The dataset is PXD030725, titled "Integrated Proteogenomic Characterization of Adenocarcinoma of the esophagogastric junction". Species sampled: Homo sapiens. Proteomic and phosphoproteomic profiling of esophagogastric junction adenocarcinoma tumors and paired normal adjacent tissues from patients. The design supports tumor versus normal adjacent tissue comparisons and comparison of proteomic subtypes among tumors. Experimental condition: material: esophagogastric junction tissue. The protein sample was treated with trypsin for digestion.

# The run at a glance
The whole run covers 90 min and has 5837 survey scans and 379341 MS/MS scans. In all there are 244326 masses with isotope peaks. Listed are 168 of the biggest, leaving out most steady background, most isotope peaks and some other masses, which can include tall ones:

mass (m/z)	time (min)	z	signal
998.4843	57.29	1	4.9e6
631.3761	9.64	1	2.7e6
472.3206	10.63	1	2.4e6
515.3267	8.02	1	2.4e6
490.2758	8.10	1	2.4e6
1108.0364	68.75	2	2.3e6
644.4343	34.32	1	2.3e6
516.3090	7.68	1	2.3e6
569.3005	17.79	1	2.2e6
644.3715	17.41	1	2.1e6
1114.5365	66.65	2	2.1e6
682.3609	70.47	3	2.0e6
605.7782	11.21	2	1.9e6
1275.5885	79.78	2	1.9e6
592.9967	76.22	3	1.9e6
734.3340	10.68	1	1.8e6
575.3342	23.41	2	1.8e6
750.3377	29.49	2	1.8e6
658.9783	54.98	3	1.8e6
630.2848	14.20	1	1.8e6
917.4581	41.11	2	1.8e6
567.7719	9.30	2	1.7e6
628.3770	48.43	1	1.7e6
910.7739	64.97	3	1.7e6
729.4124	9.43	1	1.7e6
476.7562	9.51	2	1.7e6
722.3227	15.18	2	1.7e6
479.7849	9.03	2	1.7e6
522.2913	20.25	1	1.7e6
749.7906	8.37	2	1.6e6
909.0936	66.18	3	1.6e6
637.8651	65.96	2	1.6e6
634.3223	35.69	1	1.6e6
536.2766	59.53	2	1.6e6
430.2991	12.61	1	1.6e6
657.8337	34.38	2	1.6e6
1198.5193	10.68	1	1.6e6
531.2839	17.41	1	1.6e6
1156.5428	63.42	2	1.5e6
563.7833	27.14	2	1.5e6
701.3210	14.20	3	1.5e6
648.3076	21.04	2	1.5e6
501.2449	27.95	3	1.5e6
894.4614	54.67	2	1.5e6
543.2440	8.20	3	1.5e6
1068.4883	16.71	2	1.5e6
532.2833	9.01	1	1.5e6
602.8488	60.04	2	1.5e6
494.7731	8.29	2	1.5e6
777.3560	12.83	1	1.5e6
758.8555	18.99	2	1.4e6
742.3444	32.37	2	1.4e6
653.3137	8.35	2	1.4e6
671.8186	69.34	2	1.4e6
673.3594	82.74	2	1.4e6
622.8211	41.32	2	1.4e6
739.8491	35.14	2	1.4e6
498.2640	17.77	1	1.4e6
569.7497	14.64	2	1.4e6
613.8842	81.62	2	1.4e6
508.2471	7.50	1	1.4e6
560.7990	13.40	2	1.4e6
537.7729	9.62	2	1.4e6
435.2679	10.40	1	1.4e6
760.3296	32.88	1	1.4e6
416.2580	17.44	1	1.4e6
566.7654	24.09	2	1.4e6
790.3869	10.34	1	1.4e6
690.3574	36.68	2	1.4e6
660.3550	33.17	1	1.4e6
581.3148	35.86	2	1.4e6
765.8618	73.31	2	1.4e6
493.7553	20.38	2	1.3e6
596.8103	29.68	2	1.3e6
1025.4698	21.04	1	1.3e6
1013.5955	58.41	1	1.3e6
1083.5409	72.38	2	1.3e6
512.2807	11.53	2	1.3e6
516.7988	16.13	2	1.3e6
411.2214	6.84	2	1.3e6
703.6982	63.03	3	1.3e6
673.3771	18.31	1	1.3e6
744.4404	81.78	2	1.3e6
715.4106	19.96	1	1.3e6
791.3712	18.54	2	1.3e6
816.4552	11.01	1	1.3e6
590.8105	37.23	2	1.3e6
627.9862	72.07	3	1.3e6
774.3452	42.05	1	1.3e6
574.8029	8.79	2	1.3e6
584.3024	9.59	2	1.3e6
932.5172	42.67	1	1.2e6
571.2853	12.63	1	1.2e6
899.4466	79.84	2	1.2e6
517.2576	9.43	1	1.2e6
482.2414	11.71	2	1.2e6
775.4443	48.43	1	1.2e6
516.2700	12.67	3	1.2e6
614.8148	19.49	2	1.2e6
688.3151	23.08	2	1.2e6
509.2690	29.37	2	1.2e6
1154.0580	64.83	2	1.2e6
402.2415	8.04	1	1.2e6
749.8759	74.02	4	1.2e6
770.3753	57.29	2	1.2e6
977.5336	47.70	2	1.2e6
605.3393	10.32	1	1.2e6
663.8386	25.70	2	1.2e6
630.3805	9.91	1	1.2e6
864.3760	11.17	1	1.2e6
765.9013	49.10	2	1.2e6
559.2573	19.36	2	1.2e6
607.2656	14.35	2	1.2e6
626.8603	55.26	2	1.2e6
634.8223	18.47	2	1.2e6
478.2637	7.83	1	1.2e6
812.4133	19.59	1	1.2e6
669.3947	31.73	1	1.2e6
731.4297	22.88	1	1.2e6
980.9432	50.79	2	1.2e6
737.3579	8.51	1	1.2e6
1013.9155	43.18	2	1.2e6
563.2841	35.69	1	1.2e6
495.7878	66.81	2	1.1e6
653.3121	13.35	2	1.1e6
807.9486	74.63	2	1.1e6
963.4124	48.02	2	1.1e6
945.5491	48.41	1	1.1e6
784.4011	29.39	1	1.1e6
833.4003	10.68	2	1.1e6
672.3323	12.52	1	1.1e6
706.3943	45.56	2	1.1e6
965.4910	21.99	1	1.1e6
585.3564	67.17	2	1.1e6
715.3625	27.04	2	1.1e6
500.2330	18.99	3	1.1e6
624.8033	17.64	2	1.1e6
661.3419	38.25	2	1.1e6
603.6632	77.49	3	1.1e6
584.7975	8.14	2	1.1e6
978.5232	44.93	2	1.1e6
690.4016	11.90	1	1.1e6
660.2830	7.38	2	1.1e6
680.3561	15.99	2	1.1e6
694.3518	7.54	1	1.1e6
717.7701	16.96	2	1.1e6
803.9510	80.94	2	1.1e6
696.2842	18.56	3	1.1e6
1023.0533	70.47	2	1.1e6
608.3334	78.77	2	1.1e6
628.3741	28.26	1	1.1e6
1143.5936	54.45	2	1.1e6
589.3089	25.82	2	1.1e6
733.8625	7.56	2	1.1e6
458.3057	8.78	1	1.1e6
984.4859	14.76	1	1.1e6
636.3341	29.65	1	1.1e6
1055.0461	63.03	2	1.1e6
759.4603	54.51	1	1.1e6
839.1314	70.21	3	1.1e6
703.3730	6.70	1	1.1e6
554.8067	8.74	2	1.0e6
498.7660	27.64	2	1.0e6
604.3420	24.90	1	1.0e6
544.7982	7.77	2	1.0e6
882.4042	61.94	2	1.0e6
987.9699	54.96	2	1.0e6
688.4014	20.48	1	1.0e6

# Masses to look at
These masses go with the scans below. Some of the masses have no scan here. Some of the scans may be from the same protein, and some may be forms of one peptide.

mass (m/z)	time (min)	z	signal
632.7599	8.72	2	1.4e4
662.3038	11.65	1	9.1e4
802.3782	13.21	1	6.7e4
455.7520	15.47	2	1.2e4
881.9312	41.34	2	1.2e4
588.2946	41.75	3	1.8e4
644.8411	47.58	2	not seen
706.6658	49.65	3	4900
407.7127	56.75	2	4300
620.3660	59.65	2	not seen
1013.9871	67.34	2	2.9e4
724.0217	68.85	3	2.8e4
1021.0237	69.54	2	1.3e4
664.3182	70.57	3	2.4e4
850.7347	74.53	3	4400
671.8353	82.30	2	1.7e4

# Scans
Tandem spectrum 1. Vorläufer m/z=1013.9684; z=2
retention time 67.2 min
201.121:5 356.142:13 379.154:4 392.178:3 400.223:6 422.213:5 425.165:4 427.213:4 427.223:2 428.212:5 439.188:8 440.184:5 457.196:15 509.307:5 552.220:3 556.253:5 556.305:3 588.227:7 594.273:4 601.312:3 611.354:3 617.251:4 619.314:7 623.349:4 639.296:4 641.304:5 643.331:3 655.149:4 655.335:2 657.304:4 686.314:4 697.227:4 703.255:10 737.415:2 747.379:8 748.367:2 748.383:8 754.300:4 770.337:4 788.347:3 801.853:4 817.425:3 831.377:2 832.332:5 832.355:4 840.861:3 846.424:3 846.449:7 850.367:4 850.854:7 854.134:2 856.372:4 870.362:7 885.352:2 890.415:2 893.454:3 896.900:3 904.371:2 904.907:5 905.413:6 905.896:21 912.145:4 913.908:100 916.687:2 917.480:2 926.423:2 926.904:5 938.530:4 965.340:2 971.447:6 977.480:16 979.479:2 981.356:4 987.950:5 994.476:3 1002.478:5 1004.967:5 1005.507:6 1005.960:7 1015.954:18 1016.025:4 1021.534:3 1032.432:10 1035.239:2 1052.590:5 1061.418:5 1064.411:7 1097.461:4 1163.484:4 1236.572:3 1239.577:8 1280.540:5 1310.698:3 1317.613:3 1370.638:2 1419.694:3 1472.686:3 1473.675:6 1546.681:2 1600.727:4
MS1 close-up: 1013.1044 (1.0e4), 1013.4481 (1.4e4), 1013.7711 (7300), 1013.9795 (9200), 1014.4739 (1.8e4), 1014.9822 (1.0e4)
Assignments: [(619.31, "y5"), (747.38, "y6 +Q"), (846.45, "y7 +V"), (977.48, "y8 +M"), (1239.58, "y10 +DF"), (1370.64, "y11 +M"), (1600.73, "y13 +ET"), (913.91, "y15++ +PE"), (201.12, "b2 +SL"), (427.22, "b4 +PE"), (556.25, "b5 +E"), (657.30, "b6 +T"), (788.35, "b7 +M"), (1280.54, "b11"), (601.31, "y5-H2O"), (856.37, "y14-H2O++"), (904.91, "y15-H2O++"), (905.41, "y15-NH3++"), (639.30, "b6-H2O"), (770.34, "b7-H2O"), (885.35, "b8-H2O"), (1032.43, "b9-H2O"), (1163.48, "b10-H2O"), (1004.97, "precursor-H2O++"), (356.14, "int PEE"), (588.23, "int PEETM"), (703.26, "int PEETMD")]
Sequence: SLPEETMDFMVQHTSFK (prob. 99%)
Protein: Sulfotransferase 1A3 (SULT1A3, P0DMM9)

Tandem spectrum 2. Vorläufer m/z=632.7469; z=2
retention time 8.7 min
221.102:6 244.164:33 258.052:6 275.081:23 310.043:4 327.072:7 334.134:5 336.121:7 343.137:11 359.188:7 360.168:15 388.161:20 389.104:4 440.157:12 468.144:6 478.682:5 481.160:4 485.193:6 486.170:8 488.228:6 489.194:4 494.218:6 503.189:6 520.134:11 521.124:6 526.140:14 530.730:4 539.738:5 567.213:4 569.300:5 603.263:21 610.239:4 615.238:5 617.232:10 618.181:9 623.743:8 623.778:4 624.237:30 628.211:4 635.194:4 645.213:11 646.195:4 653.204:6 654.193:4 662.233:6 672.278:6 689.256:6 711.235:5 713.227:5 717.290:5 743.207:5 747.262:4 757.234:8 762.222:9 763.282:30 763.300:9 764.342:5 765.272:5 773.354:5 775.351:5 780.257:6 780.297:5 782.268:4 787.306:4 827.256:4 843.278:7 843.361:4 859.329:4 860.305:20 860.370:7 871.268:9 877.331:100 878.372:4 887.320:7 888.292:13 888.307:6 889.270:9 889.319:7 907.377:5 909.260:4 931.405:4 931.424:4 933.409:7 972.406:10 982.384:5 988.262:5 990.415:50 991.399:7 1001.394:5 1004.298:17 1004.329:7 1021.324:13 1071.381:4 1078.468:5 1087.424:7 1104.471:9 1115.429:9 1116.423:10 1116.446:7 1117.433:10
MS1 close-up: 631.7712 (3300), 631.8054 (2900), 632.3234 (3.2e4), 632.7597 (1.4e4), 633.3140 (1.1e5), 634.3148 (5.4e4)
Assignments: [(244.16, "y2 +PK"), (359.19, "y3 +D"), (488.23, "y4 +E"), (603.26, "y5 +D"), (763.30, "y6 +C[+57.0215]"), (877.33, "y7 +N"), (990.42, "y8 +I"), (1104.47, "y9 +N"), (275.08, "b2 +C[+57.0215]N"), (388.16, "b3 +I"), (662.23, "b5 +NC[+57.0215]"), (1021.32, "b8 +DED"), (859.33, "y7-H2O"), (860.31, "y7-NH3"), (972.41, "y8-H2O"), (1087.42, "y9-NH3"), (258.05, "b2-NH3"), (645.21, "b5-NH3"), (888.29, "b7-H2O"), (889.27, "b7-NH3"), (1004.30, "b8-NH3"), (360.17, "a3"), (623.74, "precursor-H2O++"), (624.24, "precursor-NH3++"), (503.19, "int INC[+57.0215]D"), (520.13, "int C[+57.0215]DED")]
Sequence: C[+57.0215]NINC[+57.0215]DEDPK (prob. 99%)
Protein: Alpha-N-acetylgalactosaminidase (NAGA, P17050)

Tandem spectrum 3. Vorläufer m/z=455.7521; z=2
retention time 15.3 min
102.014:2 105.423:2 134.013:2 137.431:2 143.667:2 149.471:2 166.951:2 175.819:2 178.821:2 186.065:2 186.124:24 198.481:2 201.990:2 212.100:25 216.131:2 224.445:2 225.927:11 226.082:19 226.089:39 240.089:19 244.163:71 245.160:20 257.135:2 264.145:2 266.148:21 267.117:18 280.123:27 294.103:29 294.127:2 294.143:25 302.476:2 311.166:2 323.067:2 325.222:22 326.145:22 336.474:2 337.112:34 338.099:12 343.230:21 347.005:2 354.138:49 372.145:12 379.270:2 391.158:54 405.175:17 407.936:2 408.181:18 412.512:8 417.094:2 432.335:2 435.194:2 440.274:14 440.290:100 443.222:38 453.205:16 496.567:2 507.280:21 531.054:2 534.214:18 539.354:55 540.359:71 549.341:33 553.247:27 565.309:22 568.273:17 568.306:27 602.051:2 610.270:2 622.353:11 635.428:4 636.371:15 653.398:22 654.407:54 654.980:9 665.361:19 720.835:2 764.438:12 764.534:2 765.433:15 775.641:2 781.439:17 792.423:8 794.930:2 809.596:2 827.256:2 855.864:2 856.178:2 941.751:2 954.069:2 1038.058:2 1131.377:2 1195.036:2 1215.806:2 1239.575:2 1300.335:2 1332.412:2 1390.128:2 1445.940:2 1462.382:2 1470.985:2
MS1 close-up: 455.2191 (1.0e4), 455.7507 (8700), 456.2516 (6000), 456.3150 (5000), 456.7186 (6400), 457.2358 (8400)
Assignments: [(244.16, "y2 +PK"), (343.23, "y3 +V"), (440.29, "y4 +P"), (539.35, "y5 +V"), (653.40, "y6 +N"), (372.15, "b3 +EQN"), (568.27, "b5 +VP"), (325.22, "y3-H2O"), (636.37, "y6-NH3"), (764.44, "y7-NH3"), (354.14, "b3-H2O"), (453.21, "b4-H2O")]
Sequence: EQNVPVPK (prob. 98%)
Protein: Oxaloacetate tautomerase FAHD2A, mitochondrial (FAHD2A, Q96GK7) (or a close relative)

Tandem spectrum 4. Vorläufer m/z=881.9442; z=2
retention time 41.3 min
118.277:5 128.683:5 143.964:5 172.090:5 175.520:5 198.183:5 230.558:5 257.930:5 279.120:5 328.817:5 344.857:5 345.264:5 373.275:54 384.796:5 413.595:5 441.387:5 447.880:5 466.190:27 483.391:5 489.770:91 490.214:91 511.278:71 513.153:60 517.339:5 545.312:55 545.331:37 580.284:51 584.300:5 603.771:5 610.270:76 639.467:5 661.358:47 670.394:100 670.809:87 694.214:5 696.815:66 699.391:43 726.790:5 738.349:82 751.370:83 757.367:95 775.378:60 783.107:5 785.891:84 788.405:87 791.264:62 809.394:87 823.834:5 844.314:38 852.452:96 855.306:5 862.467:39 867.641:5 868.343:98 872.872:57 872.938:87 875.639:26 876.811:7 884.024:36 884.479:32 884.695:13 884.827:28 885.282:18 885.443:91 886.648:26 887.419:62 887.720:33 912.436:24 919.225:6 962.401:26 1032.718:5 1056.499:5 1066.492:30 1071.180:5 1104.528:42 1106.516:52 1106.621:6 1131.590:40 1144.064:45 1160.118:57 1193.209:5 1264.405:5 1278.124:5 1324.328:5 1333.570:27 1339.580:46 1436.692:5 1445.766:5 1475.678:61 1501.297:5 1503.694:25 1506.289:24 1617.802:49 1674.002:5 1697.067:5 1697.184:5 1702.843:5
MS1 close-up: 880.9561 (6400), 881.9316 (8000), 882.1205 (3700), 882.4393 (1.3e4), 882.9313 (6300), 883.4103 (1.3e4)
Assignments: [(373.28, "y3 +IIK"), (545.33, "y5 +N[+0.9840]G"), (1066.49, "y9"), (775.38, "y13++"), (584.30, "b5"), (1333.57, "b11"), (1503.69, "b13 +GI"), (885.44, "y8-H2O"), (1475.68, "a13"), (872.94, "precursor-H2O++")]
Sequence: RGPC[+57.0215]IIYNEDN[+0.9840]GIIK (prob. 55%) / RGPC[+57.0215]IIYN[+0.9840]EDNGIIK (prob. 30%) / other (prob. 15%)
Too few site-determining ions to place the modification firmly.
Protein: Large ribosomal subunit protein uL4 (RPL4, P36578)

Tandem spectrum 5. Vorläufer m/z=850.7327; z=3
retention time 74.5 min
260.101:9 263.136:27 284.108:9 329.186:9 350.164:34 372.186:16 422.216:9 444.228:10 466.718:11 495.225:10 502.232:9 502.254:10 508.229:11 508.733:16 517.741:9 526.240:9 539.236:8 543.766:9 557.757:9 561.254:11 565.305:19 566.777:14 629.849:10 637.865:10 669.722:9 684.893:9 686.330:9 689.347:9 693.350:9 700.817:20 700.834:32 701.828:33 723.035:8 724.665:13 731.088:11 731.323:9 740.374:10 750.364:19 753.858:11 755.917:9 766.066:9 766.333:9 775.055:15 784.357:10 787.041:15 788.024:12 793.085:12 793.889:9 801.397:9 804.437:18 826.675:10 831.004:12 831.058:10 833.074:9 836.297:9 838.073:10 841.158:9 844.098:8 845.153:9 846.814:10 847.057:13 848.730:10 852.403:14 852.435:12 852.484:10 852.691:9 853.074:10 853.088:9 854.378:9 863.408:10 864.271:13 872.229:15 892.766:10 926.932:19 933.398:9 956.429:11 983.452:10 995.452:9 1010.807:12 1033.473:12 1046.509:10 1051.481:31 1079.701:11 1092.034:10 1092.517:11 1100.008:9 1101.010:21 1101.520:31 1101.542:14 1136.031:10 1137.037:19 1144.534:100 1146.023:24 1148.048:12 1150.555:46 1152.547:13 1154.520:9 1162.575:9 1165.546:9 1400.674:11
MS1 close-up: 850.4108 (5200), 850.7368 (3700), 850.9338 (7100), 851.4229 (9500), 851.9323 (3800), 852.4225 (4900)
Assignments: [(263.14, "y2 +PF"), (933.40, "y8"), (1046.51, "y9 +L"), (1400.67, "y12 +PQE"), (700.83, "y12++"), (750.36, "y13++ +V"), (1154.52, "y20++"), (686.33, "b6"), (1051.48, "b9 +YTT"), (526.24, "b9++"), (1150.56, "b10 +V"), (1101.01, "b19++"), (1144.53, "b20++ +S"), (784.36, "y7-H2O"), (1146.02, "y20-NH3++"), (466.72, "b8-H2O++"), (1033.47, "b9-H2O"), (517.74, "b9-NH3++"), (566.78, "b10-H2O++"), (1092.03, "b19-H2O++"), (1092.52, "b19-NH3++"), (1136.03, "b20-NH3++"), (502.23, "int QELM"), (1101.52, "b19++ isotope")]
Sequence: KNPMTNYTTVPQELMDHSISPF (prob. 85%) / other (prob. 15%)
Protein: Sulfotransferase 1A3 (SULT1A3, P0DMM9)

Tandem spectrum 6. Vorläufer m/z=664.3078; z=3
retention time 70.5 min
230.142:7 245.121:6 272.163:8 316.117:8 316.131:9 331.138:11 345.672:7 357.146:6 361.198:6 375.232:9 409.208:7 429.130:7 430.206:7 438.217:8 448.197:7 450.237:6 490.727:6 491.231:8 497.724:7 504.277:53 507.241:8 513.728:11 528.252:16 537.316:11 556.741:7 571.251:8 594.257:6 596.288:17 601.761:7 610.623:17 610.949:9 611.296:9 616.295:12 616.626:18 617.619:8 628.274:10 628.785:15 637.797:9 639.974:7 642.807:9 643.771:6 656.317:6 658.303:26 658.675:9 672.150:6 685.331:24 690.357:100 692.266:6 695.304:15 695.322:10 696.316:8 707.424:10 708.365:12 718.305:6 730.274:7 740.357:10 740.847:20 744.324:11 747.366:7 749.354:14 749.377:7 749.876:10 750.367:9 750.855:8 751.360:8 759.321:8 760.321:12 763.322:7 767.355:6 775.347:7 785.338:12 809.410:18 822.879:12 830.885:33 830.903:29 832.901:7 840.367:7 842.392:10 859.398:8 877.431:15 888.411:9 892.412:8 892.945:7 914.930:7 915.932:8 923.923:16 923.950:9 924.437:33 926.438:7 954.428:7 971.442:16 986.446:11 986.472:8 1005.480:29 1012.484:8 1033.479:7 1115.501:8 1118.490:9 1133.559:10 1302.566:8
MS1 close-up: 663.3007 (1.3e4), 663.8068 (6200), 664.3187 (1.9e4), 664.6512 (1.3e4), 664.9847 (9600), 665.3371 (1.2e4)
Assignments: [(375.23, "y3 +LSR"), (504.28, "y4 +E"), (690.36, "y5 +W"), (1005.48, "y7 +EW"), (1133.56, "y8 +Q"), (685.33, "y10++ +HV"), (749.35, "y11++ +Q"), (830.90, "y12++ +Y"), (923.95, "y13++ +W"), (616.30, "y13+++"), (331.14, "b3 +GSW"), (759.32, "b6 +YQH"), (986.45, "b8 +VQ"), (1115.50, "b9 +E"), (744.32, "b11++ +WW"), (245.12, "y2-NH3"), (859.40, "y6-NH3"), (430.21, "y6-NH3++"), (740.36, "y11-H2O++"), (740.85, "y11-NH3++"), (914.93, "y13-H2O++"), (840.37, "b7-H2O"), (658.30, "precursor-H2O+++"), (528.25, "int YQHV"), (616.63, "y13+++ isotope")]
Sequence: GSWYQHVQEWWELSR (prob. 99%)
Protein: Sulfotransferase 1A3 (SULT1A3, P0DMM9) (or a close relative)

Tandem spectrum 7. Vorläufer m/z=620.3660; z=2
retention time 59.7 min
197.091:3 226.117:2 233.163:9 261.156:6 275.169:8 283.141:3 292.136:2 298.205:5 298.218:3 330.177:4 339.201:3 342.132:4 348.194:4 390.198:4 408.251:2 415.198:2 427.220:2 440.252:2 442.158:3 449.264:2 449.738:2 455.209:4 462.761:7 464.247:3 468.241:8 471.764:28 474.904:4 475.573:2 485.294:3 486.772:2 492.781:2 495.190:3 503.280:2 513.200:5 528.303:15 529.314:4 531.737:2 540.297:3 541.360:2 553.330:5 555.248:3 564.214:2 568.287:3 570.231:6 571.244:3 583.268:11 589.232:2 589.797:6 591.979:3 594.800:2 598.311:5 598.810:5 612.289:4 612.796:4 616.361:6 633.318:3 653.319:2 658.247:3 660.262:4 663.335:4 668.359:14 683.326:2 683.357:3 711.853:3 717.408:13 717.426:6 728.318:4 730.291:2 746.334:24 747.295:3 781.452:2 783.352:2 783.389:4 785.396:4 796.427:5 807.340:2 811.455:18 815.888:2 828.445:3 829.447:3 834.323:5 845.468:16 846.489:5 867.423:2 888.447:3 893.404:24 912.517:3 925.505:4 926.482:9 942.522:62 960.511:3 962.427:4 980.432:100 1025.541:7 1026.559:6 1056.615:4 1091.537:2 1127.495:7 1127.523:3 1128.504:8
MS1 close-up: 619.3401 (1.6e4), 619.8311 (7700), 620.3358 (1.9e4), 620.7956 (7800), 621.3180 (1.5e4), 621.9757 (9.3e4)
Assignments: [(275.17, "y2 +QK"), (390.20, "y3 +D"), (503.28, "y4 +L"), (616.36, "y5 +L"), (717.41, "y6 +T"), (845.47, "y7 +Q"), (942.52, "y8 +P"), (471.76, "y8++"), (528.30, "y9++ +L"), (298.21, "b3 +ALL"), (828.45, "y7-NH3"), (925.51, "y8-NH3"), (462.76, "y8-H2O++"), (339.20, "int LPQ"), (553.33, "int PQTLL"), (668.36, "int PQTLLD"), (829.45, "y7-NH3 isotope")]
Sequence: ALLPQTLLDQK (prob. 99%)
Protein: Sulfotransferase 1A3 (SULT1A3, P0DMM9) (or a close relative)

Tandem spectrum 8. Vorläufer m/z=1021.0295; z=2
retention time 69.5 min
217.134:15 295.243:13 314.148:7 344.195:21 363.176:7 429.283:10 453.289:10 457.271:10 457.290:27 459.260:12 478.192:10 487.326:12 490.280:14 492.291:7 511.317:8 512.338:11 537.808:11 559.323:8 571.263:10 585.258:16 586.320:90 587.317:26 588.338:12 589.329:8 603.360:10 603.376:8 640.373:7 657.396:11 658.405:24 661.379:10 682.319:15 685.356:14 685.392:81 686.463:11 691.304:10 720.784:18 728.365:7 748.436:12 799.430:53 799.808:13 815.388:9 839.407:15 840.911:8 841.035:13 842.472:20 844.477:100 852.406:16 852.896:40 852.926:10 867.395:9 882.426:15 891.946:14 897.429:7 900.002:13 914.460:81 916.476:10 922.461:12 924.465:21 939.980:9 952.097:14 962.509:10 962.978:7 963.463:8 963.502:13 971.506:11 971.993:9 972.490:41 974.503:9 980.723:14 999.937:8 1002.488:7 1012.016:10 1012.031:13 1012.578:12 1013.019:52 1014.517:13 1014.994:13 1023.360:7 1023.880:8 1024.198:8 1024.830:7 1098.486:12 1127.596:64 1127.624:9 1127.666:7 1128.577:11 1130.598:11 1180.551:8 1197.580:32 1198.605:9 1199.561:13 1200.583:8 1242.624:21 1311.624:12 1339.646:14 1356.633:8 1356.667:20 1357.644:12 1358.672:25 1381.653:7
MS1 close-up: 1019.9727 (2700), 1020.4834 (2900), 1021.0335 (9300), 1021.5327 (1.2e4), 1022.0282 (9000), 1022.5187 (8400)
Assignments: [(490.28, "y4"), (603.38, "y5 +L"), (844.48, "y8 +PSG"), (1127.60, "y11 +PGE"), (1242.62, "y12 +D"), (1356.67, "y13 +N"), (728.37, "y14++ +V"), (971.51, "y18++"), (344.20, "b3 +VPF"), (457.29, "b4 +L"), (586.32, "b5 +E"), (685.39, "b6 +V"), (799.43, "b7 +N"), (914.46, "b8 +D"), (1197.58, "b11 +PGE"), (1381.65, "b13 +PS"), (1339.65, "y13-NH3"), (840.91, "y16-NH3++"), (962.98, "y18-NH3++"), (897.43, "b8-NH3"), (1180.55, "b11-NH3"), (429.28, "a4"), (657.40, "a6"), (1012.02, "precursor-H2O++")]
Sequence: VPFLEVNDPGEPSGLETLK (prob. 99%)
Protein: Sulfotransferase 1A3 (SULT1A3, P0DMM9)

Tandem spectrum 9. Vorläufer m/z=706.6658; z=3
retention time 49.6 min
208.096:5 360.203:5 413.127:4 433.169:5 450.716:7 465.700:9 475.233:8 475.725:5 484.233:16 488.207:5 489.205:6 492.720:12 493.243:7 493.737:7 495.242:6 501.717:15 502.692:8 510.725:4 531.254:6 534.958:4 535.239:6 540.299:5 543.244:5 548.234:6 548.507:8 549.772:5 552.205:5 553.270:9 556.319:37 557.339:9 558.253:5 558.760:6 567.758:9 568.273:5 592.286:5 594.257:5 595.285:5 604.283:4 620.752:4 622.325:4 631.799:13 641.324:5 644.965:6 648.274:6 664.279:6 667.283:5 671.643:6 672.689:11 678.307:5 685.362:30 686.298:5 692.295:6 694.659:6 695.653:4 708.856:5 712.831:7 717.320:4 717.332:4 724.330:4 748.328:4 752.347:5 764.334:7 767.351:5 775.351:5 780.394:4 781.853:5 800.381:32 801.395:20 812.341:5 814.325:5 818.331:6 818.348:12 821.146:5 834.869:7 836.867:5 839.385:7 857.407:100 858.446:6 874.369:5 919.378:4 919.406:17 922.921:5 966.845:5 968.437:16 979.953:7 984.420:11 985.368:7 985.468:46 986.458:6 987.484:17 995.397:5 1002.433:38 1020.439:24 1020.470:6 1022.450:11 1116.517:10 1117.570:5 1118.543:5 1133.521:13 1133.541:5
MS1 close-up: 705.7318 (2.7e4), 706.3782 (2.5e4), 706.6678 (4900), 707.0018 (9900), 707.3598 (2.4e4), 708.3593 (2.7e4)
Assignments: [(360.20, "y3 +GQR"), (556.32, "y5 +PV"), (685.36, "y6 +E"), (800.38, "y7 +D"), (857.41, "y8 +G"), (985.47, "y9 +Q"), (493.24, "y9++"), (549.77, "y10++ +I"), (818.35, "b7"), (919.41, "b8 +T"), (1020.44, "b9 +T"), (510.73, "b9++"), (1133.52, "b10 +I"), (717.32, "b13++ +QGD"), (781.85, "b14++ +E"), (839.39, "y8-H2O"), (968.44, "y9-NH3"), (484.23, "y9-H2O++"), (1002.43, "b9-H2O"), (501.72, "b9-H2O++"), (558.25, "b10-H2O++"), (558.76, "b10-H2O++ isotope")]
Sequence: SFSMHDLTTIQGDEPVGQR (prob. 99%)
Protein: Receptor expression-enhancing protein 3 (REEP3, Q6NUK4)

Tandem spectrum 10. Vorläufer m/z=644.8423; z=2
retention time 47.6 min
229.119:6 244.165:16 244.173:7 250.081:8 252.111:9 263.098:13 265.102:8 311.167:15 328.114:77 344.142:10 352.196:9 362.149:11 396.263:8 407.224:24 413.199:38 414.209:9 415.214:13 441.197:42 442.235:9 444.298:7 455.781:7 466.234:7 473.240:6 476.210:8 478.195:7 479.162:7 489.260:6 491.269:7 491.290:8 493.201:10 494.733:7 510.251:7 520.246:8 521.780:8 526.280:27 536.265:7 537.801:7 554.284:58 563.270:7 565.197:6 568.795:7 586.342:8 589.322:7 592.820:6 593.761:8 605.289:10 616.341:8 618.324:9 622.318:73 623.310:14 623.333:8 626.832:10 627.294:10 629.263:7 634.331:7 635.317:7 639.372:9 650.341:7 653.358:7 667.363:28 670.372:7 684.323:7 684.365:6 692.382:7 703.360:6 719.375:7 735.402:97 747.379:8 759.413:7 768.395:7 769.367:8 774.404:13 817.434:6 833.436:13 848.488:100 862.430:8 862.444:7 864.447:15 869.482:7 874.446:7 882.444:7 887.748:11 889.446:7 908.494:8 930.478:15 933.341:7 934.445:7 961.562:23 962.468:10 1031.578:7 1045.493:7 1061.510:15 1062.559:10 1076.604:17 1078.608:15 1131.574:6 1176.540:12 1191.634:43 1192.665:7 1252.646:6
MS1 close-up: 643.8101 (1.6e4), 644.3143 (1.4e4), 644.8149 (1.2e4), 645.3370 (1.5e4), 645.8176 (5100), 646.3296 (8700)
Assignments: [(244.17, "y2 +PK"), (407.22, "y3 +Y"), (622.32, "y5 +NT"), (735.40, "y6 +I"), (848.49, "y7 +L"), (961.56, "y8 +L"), (1076.60, "y9 +D"), (1191.63, "y10 +D"), (328.11, "b3 +PDD"), (441.20, "b4 +L"), (554.28, "b5 +L"), (667.36, "b6 +I"), (882.44, "b8 +NT"), (605.29, "y5-NH3"), (536.27, "b5-H2O"), (864.45, "b8-H2O"), (639.37, "a6"), (229.12, "int DL"), (344.14, "int DDL"), (476.21, "int NTYP")]
Sequence: PDDLLINTYPK (prob. 99%)
Protein: Sulfotransferase 1A3 (SULT1A3, P0DMM9)

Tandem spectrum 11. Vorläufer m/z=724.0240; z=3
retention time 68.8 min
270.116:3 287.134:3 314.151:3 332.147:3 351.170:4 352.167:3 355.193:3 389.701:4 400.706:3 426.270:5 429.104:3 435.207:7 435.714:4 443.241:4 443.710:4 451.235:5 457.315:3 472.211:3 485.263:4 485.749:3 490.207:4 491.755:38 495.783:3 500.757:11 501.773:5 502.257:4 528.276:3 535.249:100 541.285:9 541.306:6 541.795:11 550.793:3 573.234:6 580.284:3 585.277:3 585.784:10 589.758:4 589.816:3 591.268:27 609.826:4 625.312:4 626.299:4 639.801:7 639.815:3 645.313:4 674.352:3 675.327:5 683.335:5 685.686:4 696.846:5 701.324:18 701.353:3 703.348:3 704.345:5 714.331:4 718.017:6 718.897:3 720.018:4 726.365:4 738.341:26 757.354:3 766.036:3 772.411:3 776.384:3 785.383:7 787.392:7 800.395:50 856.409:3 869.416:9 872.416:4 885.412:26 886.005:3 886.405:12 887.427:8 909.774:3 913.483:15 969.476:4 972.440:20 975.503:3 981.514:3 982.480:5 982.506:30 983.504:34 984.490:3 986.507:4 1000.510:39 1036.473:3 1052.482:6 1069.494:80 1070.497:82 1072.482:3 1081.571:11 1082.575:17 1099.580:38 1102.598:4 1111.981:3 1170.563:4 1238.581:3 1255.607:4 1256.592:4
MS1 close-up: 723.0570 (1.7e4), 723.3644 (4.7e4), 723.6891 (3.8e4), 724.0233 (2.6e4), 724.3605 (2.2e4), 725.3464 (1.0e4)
Assignments: [(1170.56, "y11"), (585.78, "y11++"), (984.49, "y18++"), (800.40, "b7"), (400.71, "b7++"), (913.48, "b8 +I"), (1000.51, "b9 +S"), (500.76, "b9++"), (1099.58, "b10 +V"), (675.33, "b12++ +YS"), (490.21, "y5-NH3"), (674.35, "y7-H2O"), (975.50, "y18-H2O++"), (573.23, "b5-NH3"), (982.51, "b9-H2O"), (491.76, "b9-H2O++"), (1081.57, "b10-H2O"), (541.29, "b10-H2O++"), (718.02, "precursor-H2O+++"), (983.50, "b9-H2O isotope")]
Sequence: MAC[+57.0215]ARPLISVYSEKGESSGK (prob. 90%)
Protein: Large ribosomal subunit protein uL4 (RPL4, P36578)
Further peaks fit a co-eluting peptide: KPVTDC[+57.0215]VISVPSFFTDAER, 3+, precursor 723.35. Ions: b4 426.27, y6 738.34, y7 885.41, y8 972.44, y9 1069.49

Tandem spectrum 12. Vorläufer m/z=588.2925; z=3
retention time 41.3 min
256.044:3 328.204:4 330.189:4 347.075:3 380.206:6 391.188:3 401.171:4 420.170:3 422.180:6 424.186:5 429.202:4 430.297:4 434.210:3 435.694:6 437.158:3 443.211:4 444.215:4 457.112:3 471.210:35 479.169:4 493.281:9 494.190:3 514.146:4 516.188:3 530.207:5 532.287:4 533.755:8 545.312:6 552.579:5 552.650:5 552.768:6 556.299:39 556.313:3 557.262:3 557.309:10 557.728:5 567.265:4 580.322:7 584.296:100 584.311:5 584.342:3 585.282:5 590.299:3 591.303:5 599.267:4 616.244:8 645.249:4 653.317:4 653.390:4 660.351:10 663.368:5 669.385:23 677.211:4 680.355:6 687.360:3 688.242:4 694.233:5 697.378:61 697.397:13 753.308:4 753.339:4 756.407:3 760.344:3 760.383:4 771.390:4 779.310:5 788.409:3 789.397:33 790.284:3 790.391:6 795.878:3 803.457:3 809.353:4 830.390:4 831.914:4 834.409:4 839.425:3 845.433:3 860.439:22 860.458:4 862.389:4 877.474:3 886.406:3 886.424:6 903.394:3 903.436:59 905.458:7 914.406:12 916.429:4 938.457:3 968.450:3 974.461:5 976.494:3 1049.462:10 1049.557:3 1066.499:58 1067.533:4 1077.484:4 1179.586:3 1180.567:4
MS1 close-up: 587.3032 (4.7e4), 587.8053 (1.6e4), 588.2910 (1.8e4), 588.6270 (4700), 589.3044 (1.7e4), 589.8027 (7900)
Assignments: [(430.30, "y4"), (660.35, "y6 +DN[+0.9840]"), (789.40, "y7 +E"), (903.44, "y8 +N"), (1066.50, "y9 +Y"), (533.76, "y9++"), (1179.59, "y10 +I"), (590.30, "y10++"), (471.21, "b4"), (584.30, "b5 +I"), (697.38, "b6 +I"), (860.44, "b7 +Y"), (771.39, "y7-H2O"), (886.42, "y8-NH3"), (443.21, "y8-H2O++"), (1049.46, "y9-NH3"), (567.27, "b5-NH3"), (680.36, "b6-NH3"), (556.30, "a5"), (669.39, "a6")]
Sequence: RGPC[+57.0215]IIYNEDN[+0.9840]GIIK (prob. 99%)
Protein: Large ribosomal subunit protein uL4 (RPL4, P36578)

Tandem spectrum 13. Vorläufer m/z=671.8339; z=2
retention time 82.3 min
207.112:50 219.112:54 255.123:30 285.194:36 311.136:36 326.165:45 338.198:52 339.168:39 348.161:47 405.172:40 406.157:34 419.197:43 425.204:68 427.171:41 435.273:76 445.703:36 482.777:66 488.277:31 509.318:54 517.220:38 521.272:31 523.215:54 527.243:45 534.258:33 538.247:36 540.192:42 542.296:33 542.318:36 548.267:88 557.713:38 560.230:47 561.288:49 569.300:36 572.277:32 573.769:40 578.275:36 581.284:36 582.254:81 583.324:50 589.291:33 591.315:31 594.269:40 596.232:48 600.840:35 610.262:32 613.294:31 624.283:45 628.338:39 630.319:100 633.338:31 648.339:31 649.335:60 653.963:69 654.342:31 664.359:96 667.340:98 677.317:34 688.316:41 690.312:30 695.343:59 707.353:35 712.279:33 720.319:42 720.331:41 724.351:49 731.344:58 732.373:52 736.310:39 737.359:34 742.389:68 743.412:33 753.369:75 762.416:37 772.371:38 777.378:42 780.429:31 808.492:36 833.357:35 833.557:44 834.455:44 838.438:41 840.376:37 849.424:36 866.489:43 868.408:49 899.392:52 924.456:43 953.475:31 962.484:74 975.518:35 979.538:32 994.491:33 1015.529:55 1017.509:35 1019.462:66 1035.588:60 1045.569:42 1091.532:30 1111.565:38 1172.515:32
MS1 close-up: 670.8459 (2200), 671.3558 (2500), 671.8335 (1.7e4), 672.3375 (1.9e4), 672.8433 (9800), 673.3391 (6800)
Assignments: [(591.32, "y5"), (648.34, "y6 +G"), (311.14, "b2 +YF"), (582.25, "b5 +AEA"), (695.34, "b6 +L"), (849.42, "b8 +GP"), (962.48, "b9 +L"), (630.32, "y6-H2O"), (743.41, "y7-H2O"), (1015.53, "y10-NH3"), (677.32, "b6-H2O")]
Sequence: YFAEALGPLQSF (prob. 70%) / other (prob. 30%)
Protein: Sulfotransferase 1A3 (SULT1A3, P0DMM9) (or a close relative), if the peptide is right

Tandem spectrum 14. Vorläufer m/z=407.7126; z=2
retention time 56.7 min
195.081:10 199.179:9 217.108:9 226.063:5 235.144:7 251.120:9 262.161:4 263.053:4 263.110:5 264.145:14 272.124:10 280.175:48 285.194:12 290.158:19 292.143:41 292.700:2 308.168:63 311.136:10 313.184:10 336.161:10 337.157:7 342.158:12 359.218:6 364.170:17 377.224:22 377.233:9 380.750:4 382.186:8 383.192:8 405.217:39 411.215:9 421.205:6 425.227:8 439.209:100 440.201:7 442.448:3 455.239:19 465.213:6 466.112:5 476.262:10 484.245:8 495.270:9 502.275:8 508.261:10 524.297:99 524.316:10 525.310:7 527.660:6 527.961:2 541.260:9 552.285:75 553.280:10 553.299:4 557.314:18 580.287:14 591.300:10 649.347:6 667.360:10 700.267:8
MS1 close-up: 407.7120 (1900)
Assignments: [(667.36, "y6"), (382.19, "b3 +FPH"), (439.21, "b4 +G"), (552.29, "b5 +I"), (649.35, "b6 +P"), (364.17, "b3-H2O"), (421.21, "b4-H2O"), (411.22, "a4"), (524.30, "a5"), (292.14, "int PHG"), (502.28, "int PHGIP")]
Sequence: FPHGIPF (prob. 95%)
Protein: Alpha-N-acetylgalactosaminidase (NAGA, P17050)

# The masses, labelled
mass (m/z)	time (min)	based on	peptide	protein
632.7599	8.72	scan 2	C[+57.0215]NINC[+57.0215]DEDPK	NAGA
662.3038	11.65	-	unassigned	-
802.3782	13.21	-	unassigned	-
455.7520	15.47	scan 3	EQNVPVPK	FAHD2A (or a close relative)
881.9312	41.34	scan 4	RGPC[+57.0215]IIYNEDN[+0.9840]GIIK (site uncertain)	RPL4
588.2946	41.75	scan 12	RGPC[+57.0215]IIYNEDN[+0.9840]GIIK	RPL4
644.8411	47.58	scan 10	PDDLLINTYPK	SULT1A3
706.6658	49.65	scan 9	SFSMHDLTTIQGDEPVGQR	REEP3
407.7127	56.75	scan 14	FPHGIPF	NAGA
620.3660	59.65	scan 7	ALLPQTLLDQK	SULT1A3 (or a close relative)
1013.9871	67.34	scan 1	SLPEETMDFMVQHTSFK	SULT1A3
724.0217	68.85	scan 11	MAC[+57.0215]ARPLISVYSEKGESSGK	RPL4
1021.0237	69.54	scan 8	VPFLEVNDPGEPSGLETLK	SULT1A3
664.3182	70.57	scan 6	GSWYQHVQEWWELSR	SULT1A3 (or a close relative)
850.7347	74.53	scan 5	KNPMTNYTTVPQELMDHSISPF	SULT1A3
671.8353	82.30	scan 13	YFAEALGPLQSF (uncertain)	SULT1A3 (or a close relative), if the peptide is right

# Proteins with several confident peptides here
- Scans 1, 5, 6, 7, 8 and 10: 6 peptides of Sulfotransferase 1A3 (SULT1A3, P0DMM9). These scans cover residues 38-48, 79-97, 112-122, 170-184, 214-230 and 234-255 of its 295 residues. 2 of the peptides could also come from a close relative. Scan 13 may belong here too.
- Scans 2 and 14: 2 peptides of Alpha-N-acetylgalactosaminidase (NAGA, P17050). These scans cover residues 38-47 and 98-104 of its 411 residues.
- Scans 4, 11 and 12: 2 peptides of Large ribosomal subunit protein uL4 (RPL4, P36578). These scans cover residues 1-20 and 205-219 of its 427 residues.